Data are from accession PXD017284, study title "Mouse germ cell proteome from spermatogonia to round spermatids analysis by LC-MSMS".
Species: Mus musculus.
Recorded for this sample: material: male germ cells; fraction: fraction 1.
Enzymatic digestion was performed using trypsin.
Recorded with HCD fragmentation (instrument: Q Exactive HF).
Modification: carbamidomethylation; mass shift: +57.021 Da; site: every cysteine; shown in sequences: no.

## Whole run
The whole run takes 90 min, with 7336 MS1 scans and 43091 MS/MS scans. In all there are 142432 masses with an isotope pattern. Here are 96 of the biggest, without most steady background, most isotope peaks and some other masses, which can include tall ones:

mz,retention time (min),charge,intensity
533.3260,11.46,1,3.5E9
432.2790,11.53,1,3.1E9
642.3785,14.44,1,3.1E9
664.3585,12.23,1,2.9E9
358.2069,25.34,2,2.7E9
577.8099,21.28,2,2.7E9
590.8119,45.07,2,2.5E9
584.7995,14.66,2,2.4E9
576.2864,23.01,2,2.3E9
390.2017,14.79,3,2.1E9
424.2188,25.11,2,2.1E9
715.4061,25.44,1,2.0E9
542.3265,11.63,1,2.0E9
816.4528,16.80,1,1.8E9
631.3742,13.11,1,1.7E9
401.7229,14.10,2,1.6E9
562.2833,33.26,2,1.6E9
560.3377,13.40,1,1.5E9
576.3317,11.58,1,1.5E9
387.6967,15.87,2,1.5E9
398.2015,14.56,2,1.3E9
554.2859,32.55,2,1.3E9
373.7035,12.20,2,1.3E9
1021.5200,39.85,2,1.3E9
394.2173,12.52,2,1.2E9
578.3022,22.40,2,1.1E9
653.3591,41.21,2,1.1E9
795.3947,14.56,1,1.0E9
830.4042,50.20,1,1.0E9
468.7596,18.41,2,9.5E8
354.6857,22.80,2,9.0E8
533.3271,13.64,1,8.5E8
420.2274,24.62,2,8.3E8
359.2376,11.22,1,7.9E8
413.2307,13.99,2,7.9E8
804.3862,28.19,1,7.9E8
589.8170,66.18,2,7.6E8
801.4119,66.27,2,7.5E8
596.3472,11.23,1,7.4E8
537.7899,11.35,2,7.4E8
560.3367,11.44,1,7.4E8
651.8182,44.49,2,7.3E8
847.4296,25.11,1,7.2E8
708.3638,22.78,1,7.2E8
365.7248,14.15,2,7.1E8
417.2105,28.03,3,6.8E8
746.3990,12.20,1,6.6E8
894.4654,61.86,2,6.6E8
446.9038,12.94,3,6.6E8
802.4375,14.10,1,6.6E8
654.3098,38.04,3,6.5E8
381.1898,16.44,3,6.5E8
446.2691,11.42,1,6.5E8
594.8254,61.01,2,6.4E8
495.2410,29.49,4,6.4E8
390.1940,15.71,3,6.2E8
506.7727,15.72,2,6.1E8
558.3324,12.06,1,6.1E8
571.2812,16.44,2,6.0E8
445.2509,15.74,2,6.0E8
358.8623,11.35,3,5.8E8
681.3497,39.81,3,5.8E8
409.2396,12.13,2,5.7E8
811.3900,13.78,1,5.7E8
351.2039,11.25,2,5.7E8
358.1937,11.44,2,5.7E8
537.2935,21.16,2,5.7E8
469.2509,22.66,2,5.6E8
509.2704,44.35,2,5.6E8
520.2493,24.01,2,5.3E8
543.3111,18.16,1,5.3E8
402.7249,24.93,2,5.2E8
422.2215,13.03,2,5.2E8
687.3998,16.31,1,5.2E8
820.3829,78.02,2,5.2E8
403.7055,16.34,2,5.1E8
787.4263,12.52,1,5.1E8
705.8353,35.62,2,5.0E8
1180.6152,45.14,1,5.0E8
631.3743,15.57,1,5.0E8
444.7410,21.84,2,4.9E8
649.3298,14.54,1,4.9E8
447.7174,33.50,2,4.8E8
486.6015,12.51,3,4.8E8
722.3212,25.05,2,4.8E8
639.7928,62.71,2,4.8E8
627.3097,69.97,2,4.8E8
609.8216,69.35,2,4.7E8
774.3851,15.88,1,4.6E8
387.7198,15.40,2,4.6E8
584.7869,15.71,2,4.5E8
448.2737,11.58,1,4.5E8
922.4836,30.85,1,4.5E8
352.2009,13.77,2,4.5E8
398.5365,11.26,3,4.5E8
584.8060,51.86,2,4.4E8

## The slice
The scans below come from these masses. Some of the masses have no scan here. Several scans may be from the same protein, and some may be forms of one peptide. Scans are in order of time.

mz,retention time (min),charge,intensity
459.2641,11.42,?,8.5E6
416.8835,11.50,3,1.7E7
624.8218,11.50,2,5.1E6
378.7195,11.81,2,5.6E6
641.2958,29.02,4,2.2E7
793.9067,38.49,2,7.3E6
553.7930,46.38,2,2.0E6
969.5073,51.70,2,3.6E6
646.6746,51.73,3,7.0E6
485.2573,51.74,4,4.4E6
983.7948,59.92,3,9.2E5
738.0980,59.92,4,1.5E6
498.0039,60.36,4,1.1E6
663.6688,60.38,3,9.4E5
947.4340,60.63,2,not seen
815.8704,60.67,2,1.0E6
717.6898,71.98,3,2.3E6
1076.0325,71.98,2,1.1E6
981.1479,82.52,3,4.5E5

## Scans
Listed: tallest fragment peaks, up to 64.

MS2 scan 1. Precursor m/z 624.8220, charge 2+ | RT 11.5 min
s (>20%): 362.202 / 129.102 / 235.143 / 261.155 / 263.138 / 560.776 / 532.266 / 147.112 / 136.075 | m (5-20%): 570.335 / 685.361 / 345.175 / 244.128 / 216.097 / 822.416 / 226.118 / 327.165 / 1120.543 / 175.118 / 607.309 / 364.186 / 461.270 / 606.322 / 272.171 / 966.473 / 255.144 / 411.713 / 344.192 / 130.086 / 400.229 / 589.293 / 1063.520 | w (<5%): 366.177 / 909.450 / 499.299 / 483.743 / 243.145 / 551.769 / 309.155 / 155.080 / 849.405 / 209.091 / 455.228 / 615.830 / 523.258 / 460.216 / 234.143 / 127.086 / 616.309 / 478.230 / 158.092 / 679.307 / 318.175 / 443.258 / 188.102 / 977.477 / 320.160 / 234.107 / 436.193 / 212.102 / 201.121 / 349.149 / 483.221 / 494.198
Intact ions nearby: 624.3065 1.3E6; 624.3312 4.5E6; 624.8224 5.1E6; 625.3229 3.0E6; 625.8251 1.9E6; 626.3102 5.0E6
Suggested sequence: KGPGSHDAVQPR
Confidence: 99%
From: RalBP1-associated Eps domain-containing protein 1 (Reps1, O54916)
Assigned peaks: y11 2+ = 560.776, y10 2+ = 532.266, y5 = 570.335, y6 = 685.361, y7 = 822.416, y11 = 1120.543, y1 = 175.118, y2 = 272.171, y9 = 966.473, y2-NH3 = 255.144, y7 2+ = 411.713, y3 = 400.229, y10 = 1063.520, y8 = 909.450, y4 = 499.299, y9 2+ = 483.743, y11-H2O 2+ = 551.769, y8 2+ = 455.228, y10-H2O 2+ = 523.258, prec-NH3 2+ = 616.309, y1-NH3 = 158.092, b7 = 679.307, b10 = 977.477, GPG internal = 212.102, PGSHD internal = 494.198

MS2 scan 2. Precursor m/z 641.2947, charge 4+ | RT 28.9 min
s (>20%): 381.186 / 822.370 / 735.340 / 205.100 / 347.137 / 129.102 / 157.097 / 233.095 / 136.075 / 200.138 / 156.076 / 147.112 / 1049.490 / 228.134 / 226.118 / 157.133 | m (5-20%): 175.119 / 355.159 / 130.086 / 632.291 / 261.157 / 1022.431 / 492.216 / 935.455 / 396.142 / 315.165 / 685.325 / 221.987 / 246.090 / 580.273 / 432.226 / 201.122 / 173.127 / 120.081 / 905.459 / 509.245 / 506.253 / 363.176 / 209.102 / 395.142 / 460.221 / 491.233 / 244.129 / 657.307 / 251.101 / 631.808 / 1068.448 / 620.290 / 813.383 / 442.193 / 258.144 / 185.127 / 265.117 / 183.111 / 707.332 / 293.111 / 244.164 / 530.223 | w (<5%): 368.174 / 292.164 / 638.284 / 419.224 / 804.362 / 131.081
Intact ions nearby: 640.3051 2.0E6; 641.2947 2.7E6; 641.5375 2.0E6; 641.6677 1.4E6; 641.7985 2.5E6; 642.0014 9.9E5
Suggested sequence: YSNGPGVSGTPGPGSPGMGAVGWSETR
Confidence: 60%
From: Zinc finger protein 219 (Znf219, Q6IQX8), if the peptide is right
Assigned peaks: y6 = 735.340, b3-H2O = 347.137, b2-H2O = 233.095, imm. Y = 136.075, GAV internal = 228.134, GVS-H2O internal = 226.118, y1 = 175.119, GMG internal = 246.090, GVS internal = 244.129, b2 = 251.101, y6 2+ = 368.174

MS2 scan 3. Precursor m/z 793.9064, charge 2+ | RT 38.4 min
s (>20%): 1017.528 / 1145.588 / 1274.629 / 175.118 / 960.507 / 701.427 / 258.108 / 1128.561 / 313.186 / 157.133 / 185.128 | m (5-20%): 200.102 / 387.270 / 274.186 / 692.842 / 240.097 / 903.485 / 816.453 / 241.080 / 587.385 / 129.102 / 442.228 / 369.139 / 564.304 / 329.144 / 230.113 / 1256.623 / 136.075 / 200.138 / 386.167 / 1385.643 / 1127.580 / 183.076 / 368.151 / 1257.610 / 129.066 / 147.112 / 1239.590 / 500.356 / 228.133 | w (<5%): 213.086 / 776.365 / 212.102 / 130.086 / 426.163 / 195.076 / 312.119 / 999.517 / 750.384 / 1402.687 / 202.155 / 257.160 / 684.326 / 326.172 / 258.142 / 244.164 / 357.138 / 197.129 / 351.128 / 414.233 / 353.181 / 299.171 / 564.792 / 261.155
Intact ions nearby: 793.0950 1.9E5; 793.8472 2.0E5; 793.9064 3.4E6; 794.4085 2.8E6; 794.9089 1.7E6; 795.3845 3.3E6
Suggested sequence: LAQEQGGSDNSLLVR
Confidence: 99%
From: Vacuolar protein sorting-associated protein 51 homolog (Vps51, Q3UVL4)
Assigned peaks: y10 = 1017.528, y11 = 1145.588, y12 = 1274.629, y1 = 175.118, y9 = 960.507, y6 = 701.427, QE internal = 258.108, y11-NH3 = 1128.561, b3 = 313.186, a2 = 157.133, b2 = 185.128, AQ internal = 200.102, y3 = 387.270, y2 = 274.186, y13-H2O 2+ = 692.842, QE-H2O internal = 240.097, y8 = 903.485, y7 = 816.453, y5 = 587.385, b4 = 442.228, AQE internal = 329.144, QE-CO internal = 230.113, y12-H2O = 1256.623, QEQ internal = 386.167, y11-H2O = 1127.580, y12-NH3 = 1257.610, y4 = 500.356, y10-H2O = 999.517, y13 = 1402.687, y2-NH3 = 257.160, b7 = 684.326, a4 = 414.233

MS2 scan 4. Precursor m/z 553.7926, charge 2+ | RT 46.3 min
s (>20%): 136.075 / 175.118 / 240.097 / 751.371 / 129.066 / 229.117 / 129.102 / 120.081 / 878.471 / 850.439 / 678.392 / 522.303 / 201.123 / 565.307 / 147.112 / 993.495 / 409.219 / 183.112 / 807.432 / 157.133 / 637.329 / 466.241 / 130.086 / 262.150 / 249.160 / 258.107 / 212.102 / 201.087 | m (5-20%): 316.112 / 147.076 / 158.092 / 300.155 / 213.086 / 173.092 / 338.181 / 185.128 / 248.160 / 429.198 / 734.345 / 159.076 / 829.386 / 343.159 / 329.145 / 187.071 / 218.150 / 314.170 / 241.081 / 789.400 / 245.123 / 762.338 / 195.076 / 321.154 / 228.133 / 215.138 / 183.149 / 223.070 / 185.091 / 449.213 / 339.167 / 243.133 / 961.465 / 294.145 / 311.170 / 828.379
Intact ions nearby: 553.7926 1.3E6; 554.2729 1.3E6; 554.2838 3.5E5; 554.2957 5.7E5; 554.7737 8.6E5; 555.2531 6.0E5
Suggested sequence: LDAELVQYR
Confidence: 99%
From: Golgb1 protein (Golgb1, B2RWW2)
Assigned peaks: imm. Y = 136.075, y1 = 175.118, b2 = 229.117, y7 = 878.471, y5 = 678.392, a2 = 201.123, y4 = 565.307, y8 = 993.495, y6 = 807.432, y3 = 466.241, DAE internal = 316.112, y1-NH3 = 158.092, b3 = 300.155, y2 = 338.181, b4 = 429.198, AEL internal = 314.170, y2-NH3 = 321.154, y3-NH3 = 449.213
Probably co-isolated: EQVNDLFSR/2 at m/z 554.27, with b2 = 258.107, y2 = 262.150, y3 = 409.219, y4 = 522.303, y5 = 637.329, y6 = 751.371, y7 = 850.439

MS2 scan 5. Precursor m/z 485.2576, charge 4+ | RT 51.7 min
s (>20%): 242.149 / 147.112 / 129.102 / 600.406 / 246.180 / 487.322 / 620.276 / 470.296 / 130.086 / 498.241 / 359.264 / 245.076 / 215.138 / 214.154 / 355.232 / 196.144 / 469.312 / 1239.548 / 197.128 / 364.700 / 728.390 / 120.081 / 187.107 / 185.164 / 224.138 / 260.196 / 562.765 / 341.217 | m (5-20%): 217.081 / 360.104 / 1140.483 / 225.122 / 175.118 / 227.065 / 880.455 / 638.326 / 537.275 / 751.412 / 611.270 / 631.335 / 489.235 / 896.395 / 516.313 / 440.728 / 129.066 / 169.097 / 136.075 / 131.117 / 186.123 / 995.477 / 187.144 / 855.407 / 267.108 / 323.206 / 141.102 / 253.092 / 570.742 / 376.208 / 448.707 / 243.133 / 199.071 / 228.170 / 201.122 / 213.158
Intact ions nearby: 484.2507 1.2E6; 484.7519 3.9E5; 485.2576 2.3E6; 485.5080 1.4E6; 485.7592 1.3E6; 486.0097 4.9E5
Suggested sequence: VGKDHTLEDEDVIQIVK
Confidence: 99%
From: Developmentally-regulated GTP-binding protein 1 (Drg1, P32233)
Assigned peaks: IQ internal = 242.149, y1 = 147.112, a2 = 129.102, y5 = 600.406, y2 = 246.180, y4 = 487.322, b11 2+ = 620.276, y4-NH3 = 470.296, y1-NH3 = 130.086, b9 2+ = 498.241, y3 = 359.264, ED internal = 245.076, TL internal = 215.138, IQ-CO internal = 214.154, IQI internal = 355.232, y4-H2O = 469.312, b11 = 1239.548, TL-H2O internal = 197.128, VI-CO internal = 185.164, b10 2+ = 562.765, VIQ internal = 341.217, ED-CO internal = 217.081, DED internal = 360.104, LE-H2O internal = 225.122, ED-H2O internal = 227.065, b8 = 880.455, b6 = 638.326, b5 = 537.275, b7 = 751.412, b11-H2O 2+ = 611.270, b9-H2O 2+ = 489.235, b8 2+ = 440.728, GK internal = 186.123, b9 = 995.477, TL-CO internal = 187.144, DH internal = 253.092, b7 2+ = 376.208, LE internal = 243.133, y2-H2O = 228.170, VI internal = 213.158

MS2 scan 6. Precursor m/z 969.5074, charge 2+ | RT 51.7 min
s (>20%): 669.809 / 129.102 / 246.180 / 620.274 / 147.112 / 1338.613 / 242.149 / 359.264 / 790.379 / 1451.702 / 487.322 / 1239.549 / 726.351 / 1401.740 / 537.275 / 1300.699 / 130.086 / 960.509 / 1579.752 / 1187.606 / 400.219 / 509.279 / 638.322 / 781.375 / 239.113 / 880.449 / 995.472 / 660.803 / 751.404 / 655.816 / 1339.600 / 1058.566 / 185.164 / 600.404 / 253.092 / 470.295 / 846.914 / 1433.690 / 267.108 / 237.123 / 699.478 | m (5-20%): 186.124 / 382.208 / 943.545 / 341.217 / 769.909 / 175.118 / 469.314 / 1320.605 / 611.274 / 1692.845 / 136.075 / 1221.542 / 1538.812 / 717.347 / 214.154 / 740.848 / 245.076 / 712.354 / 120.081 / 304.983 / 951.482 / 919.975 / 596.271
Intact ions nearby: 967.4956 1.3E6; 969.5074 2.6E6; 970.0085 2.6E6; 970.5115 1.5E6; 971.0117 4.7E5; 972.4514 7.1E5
The same neutral mass as scan 5, in a different charge state and at about the same time. Shared peaks include scan 5's b9, b11, b11 2+, y1, y2, y3, y4 and y5.
Suggested sequence: VGKDHTLEDEDVIQIVK
Confidence: 99%
From: Developmentally-regulated GTP-binding protein 1 (Drg1, P32233)
Assigned peaks: b12 2+ = 669.809, a2 = 129.102, y2 = 246.180, b11 2+ = 620.274, y1 = 147.112, b12 = 1338.613, IQ internal = 242.149, y3 = 359.264, b14 2+ = 790.379, b13 = 1451.702, y4 = 487.322, b11 = 1239.549, b13 2+ = 726.351, y12 = 1401.740, b5 = 537.275, y11 = 1300.699, y1-NH3 = 130.086, prec-H2O 2+ = 960.509, b14 = 1579.752, y10 = 1187.606, b4 = 400.219, a5 = 509.279, b6 = 638.322, b14-H2O 2+ = 781.375, HT internal = 239.113, b8 = 880.449, b9 = 995.472, b12-H2O 2+ = 660.803, b7 = 751.404, y9 = 1058.566, y5 = 600.404, DH internal = 253.092, y4-NH3 = 470.295, b15 2+ = 846.914, b13-H2O = 1433.690, y6 = 699.478, GK internal = 186.124, b4-H2O = 382.208, y8 = 943.545, VIQ internal = 341.217, y13 2+ = 769.909, y4-H2O = 469.314, b12-H2O = 1320.605, b11-H2O 2+ = 611.274, b15 = 1692.845, b11-H2O = 1221.542, y13 = 1538.812, b13-H2O 2+ = 717.347, IQ-CO internal = 214.154, ED internal = 245.076, y16 2+ = 919.975

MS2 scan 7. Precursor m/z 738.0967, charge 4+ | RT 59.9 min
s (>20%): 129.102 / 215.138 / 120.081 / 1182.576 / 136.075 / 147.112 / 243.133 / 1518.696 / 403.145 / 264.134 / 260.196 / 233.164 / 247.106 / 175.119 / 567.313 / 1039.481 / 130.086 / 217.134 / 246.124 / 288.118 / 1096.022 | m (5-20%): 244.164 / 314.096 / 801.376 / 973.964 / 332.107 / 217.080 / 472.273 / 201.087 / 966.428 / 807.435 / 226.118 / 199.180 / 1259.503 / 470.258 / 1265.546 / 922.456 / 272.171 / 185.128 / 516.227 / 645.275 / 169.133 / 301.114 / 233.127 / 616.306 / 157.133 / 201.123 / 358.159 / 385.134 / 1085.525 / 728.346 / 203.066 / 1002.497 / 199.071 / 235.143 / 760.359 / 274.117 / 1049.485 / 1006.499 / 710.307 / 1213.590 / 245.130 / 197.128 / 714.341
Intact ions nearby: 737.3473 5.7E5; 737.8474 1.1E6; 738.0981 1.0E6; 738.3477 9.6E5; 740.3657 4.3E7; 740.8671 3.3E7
Suggested sequence: LEDSEAILMGDGAKPGVSETFSSHDDIK with an M+1 precursor
Confidence: 90%
From: Golgb1 protein (Golgb1, B2RWW2)
Assigned peaks: y1-H2O = 129.102, a2 = 215.138, imm. F = 120.081, y1 = 147.112, b2 = 243.133, y14 = 1518.696, DSEA internal = 403.145, y2 = 260.196, y20 2+ = 1039.481, y1-NH3 = 130.086, SEA internal = 288.118, y21 2+ = 1096.022, EDS-H2O internal = 314.096, y7 = 801.376, y19 2+ = 973.964, EDS internal = 332.107, y11 = 1265.546, b6 = 645.275, GDGA internal = 301.114, b3 = 358.159, b9 = 1002.497, y9 = 1049.485, y6 = 714.341

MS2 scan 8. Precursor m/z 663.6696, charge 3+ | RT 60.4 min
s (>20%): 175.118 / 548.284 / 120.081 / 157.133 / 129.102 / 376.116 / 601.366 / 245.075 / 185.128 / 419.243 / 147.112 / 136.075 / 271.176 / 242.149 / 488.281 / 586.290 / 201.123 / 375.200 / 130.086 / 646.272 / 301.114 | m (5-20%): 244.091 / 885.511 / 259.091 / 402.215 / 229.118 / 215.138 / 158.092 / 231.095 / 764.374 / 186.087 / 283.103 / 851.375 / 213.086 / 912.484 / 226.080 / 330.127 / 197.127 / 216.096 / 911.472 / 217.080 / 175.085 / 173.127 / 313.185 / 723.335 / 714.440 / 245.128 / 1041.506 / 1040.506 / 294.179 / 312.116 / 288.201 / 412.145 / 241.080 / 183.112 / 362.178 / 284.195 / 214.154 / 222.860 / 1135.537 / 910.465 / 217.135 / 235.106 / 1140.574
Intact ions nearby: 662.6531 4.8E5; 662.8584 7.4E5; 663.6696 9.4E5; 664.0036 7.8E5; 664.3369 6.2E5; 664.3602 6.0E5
Suggested sequence: EEAIQLAVEELHQQHSK
Confidence: 90%
From: Golgb1 protein (Golgb1, B2RWW2)
Assigned peaks: y1-H2O = 129.102, y1 = 147.112, y1-NH3 = 130.086, b2 = 259.091, a2 = 231.095, y6 = 764.374, b3 = 330.127, b3-H2O = 312.116, b2-H2O = 241.080, y9 = 1135.537

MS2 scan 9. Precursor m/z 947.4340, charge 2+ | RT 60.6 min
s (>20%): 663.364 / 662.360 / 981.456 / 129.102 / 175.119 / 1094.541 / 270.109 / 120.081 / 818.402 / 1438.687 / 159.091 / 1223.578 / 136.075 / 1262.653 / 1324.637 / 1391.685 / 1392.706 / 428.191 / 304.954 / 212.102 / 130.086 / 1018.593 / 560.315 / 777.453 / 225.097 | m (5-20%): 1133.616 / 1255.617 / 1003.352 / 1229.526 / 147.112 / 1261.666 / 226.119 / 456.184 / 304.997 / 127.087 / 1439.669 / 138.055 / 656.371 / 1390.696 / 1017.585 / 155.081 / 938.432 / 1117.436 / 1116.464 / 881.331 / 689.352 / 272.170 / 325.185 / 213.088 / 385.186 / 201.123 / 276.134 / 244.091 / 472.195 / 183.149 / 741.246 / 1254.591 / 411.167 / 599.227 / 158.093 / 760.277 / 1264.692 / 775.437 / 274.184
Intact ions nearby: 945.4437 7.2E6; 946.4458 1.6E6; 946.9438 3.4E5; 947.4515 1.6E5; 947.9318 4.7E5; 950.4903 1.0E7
Suggested sequence: GPDWNTELYEEGGATVR
Confidence: 99%
From: Phosphorylase b kinase regulatory subunit alpha, skeletal muscle isoform (Phka1, P18826)
Assigned peaks: y9 = 981.456, y1 = 175.119, y10 = 1094.541, b3 = 270.109, y8 = 818.402, y13 = 1438.687, imm. W = 159.091, y11 = 1223.578, imm. Y = 136.075, y12 = 1324.637, a4 = 428.191, y6 = 560.315, b4 = 456.184, a2 = 127.087, b2 = 155.081, prec-H2O 2+ = 938.432, y7 = 689.352, EGG internal = 244.091, y1-NH3 = 158.093, y2 = 274.184

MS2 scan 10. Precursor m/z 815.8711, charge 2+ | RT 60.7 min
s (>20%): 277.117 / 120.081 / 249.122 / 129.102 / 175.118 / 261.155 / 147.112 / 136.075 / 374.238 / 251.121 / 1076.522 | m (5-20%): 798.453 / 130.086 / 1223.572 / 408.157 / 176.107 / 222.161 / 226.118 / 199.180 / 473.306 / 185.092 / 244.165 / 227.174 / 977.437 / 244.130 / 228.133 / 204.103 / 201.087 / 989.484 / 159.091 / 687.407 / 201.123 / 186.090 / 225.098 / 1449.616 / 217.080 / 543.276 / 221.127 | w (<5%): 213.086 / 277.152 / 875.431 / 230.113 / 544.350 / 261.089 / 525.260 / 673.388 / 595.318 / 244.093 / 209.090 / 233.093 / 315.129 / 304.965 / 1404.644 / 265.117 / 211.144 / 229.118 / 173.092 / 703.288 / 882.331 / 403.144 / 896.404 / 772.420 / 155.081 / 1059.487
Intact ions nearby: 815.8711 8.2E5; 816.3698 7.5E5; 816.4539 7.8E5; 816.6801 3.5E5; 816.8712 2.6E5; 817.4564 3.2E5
Suggested sequence: FEMFSNSDEAVINK
Confidence: 99%
From: F-box/LRR-repeat protein 20 (Fbxl20, Q9CZV8)
Assigned peaks: b2 = 277.117, imm. F = 120.081, a2 = 249.122, y1-H2O = 129.102, y2 = 261.155, y1 = 147.112, y3 = 374.238, y10 = 1076.522, y1-NH3 = 130.086, y11 = 1223.572, b3 = 408.157, y4 = 473.306, y2-NH3 = 244.130, IN internal = 228.133, EA internal = 201.087, y9 = 989.484, y8 = 875.431, y5 = 544.350, EM internal = 261.089, y6 = 673.388, EM-CO internal = 233.093, EA-CO internal = 173.092, SDEA internal = 403.144, y10-NH3 = 1059.487

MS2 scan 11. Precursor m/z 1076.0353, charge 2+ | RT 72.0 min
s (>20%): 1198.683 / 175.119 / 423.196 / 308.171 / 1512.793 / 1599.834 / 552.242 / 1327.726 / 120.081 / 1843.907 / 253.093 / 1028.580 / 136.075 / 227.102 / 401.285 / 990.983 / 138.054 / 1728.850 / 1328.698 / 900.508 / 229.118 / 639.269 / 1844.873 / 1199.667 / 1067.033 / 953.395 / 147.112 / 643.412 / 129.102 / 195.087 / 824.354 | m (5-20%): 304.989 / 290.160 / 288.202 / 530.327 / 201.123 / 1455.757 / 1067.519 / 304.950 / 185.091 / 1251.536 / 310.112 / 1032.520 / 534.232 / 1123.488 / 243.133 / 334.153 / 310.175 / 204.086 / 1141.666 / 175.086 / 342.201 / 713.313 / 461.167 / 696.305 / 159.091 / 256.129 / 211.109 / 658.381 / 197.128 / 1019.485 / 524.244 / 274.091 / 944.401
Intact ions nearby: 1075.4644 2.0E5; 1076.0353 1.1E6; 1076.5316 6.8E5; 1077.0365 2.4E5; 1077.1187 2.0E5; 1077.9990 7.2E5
Suggested sequence: LGHDESGQEGLQQELELLR
Confidence: 99%
From: Golgb1 protein (Golgb1, B2RWW2)
Assigned peaks: y10 = 1198.683, y1 = 175.119, b4 = 423.196, b3 = 308.171, y13 = 1512.793, y14 = 1599.834, b5 = 552.242, y11 = 1327.726, y16 = 1843.907, HD internal = 253.093, y8 = 1028.580, y3 = 401.285, y17 2+ = 990.983, y15 = 1728.850, y7 = 900.508, b6 = 639.269, prec-H2O 2+ = 1067.033, b9 = 953.395, y5 = 643.412, GH internal = 195.087, b8 = 824.354, b3-H2O = 290.160, y2 = 288.202, y4 = 530.327, y12 = 1455.757, prec-NH3 2+ = 1067.519, b12 = 1251.536, GHD internal = 310.112, b5-H2O = 534.232, b11 = 1123.488, EL internal = 243.133, y9 = 1141.666, b7 = 696.305, y18 2+ = 1019.485, a5 = 524.244

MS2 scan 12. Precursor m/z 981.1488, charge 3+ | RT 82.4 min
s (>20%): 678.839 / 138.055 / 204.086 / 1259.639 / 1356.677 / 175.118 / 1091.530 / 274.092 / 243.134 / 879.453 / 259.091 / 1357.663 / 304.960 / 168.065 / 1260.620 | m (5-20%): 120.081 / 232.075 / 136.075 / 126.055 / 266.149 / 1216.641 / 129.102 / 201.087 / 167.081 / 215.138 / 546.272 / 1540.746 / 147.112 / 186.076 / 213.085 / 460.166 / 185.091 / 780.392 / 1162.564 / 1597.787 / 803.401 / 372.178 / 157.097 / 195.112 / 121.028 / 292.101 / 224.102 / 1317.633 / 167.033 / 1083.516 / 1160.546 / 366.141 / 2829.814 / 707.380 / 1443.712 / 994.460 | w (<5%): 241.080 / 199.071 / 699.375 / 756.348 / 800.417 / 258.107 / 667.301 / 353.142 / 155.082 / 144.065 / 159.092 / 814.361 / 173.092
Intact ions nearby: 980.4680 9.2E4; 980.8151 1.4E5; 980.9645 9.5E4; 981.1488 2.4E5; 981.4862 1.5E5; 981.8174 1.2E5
Suggested sequence: LEEELSSLEAELGPSPPAPDVLEFTDR with an M+1 precursor
Confidence: 99%
From: Vacuolar protein sorting-associated protein 51 homolog (Vps51, Q3UVL4)
Assigned peaks: y12 2+ = 678.839, y11 = 1259.639, y12 = 1356.677, y1 = 175.118, y9 = 1091.530, b2 = 243.134, y7 = 879.453, EE internal = 259.091, imm. F = 120.081, PPA internal = 266.149, EA internal = 201.087, PS-H2O internal = 167.081, a2 = 215.138, y9 2+ = 546.272, y14 = 1540.746, PD internal = 213.085, PS internal = 185.091, y6 = 780.392, y10 = 1162.564, y15 = 1597.787, b3 = 372.178, PS-CO internal = 157.097, PP internal = 195.112, b10-H2O = 1083.516, y13 = 1443.712, EE-H2O internal = 241.080, y5 = 667.301, GP internal = 155.082, EA-CO internal = 173.092

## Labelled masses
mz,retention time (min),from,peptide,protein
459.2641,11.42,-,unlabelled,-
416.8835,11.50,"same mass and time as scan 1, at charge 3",KGPGSHDAVQPR,Reps1
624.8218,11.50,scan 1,KGPGSHDAVQPR,Reps1
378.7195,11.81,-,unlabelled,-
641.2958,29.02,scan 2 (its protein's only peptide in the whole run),YSNGPGVSGTPGPGSPGMGAVGWSETR (uncertain),"Znf219, if the peptide is right (rests on one peptide)"
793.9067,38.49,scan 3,LAQEQGGSDNSLLVR,Vps51
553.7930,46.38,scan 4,LDAELVQYR,Golgb1
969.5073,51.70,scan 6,VGKDHTLEDEDVIQIVK,Drg1
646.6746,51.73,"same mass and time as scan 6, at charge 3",VGKDHTLEDEDVIQIVK,Drg1
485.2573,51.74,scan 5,VGKDHTLEDEDVIQIVK,Drg1
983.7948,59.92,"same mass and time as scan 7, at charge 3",LEDSEAILMGDGAKPGVSETFSSHDDIK with an M+1 precursor,Golgb1
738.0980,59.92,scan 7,LEDSEAILMGDGAKPGVSETFSSHDDIK with an M+1 precursor,Golgb1
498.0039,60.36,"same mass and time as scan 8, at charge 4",EEAIQLAVEELHQQHSK,Golgb1
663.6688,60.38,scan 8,EEAIQLAVEELHQQHSK,Golgb1
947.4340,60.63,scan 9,GPDWNTELYEEGGATVR,Phka1
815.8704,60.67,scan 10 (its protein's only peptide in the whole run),FEMFSNSDEAVINK,Fbxl20 (rests on one peptide)
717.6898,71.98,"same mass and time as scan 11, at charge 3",LGHDESGQEGLQQELELLR,Golgb1
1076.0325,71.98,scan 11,LGHDESGQEGLQQELELLR,Golgb1
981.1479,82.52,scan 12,LEEELSSLEAELGPSPPAPDVLEFTDR with an M+1 precursor,Vps51

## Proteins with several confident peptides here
- Scans 3 and 12: 2 peptides of Vacuolar protein sorting-associated protein 51 homolog (Vps51, Q3UVL4). These scans cover residues 280-306 and 356-370 of its 782 residues.
- Scans 4, 7, 8 and 11: 4 peptides of Golgb1 protein (Golgb1, B2RWW2). These scans cover residues 961-979, 1797-1824, 2380-2396 and 2517-2525 of its 3238 residues.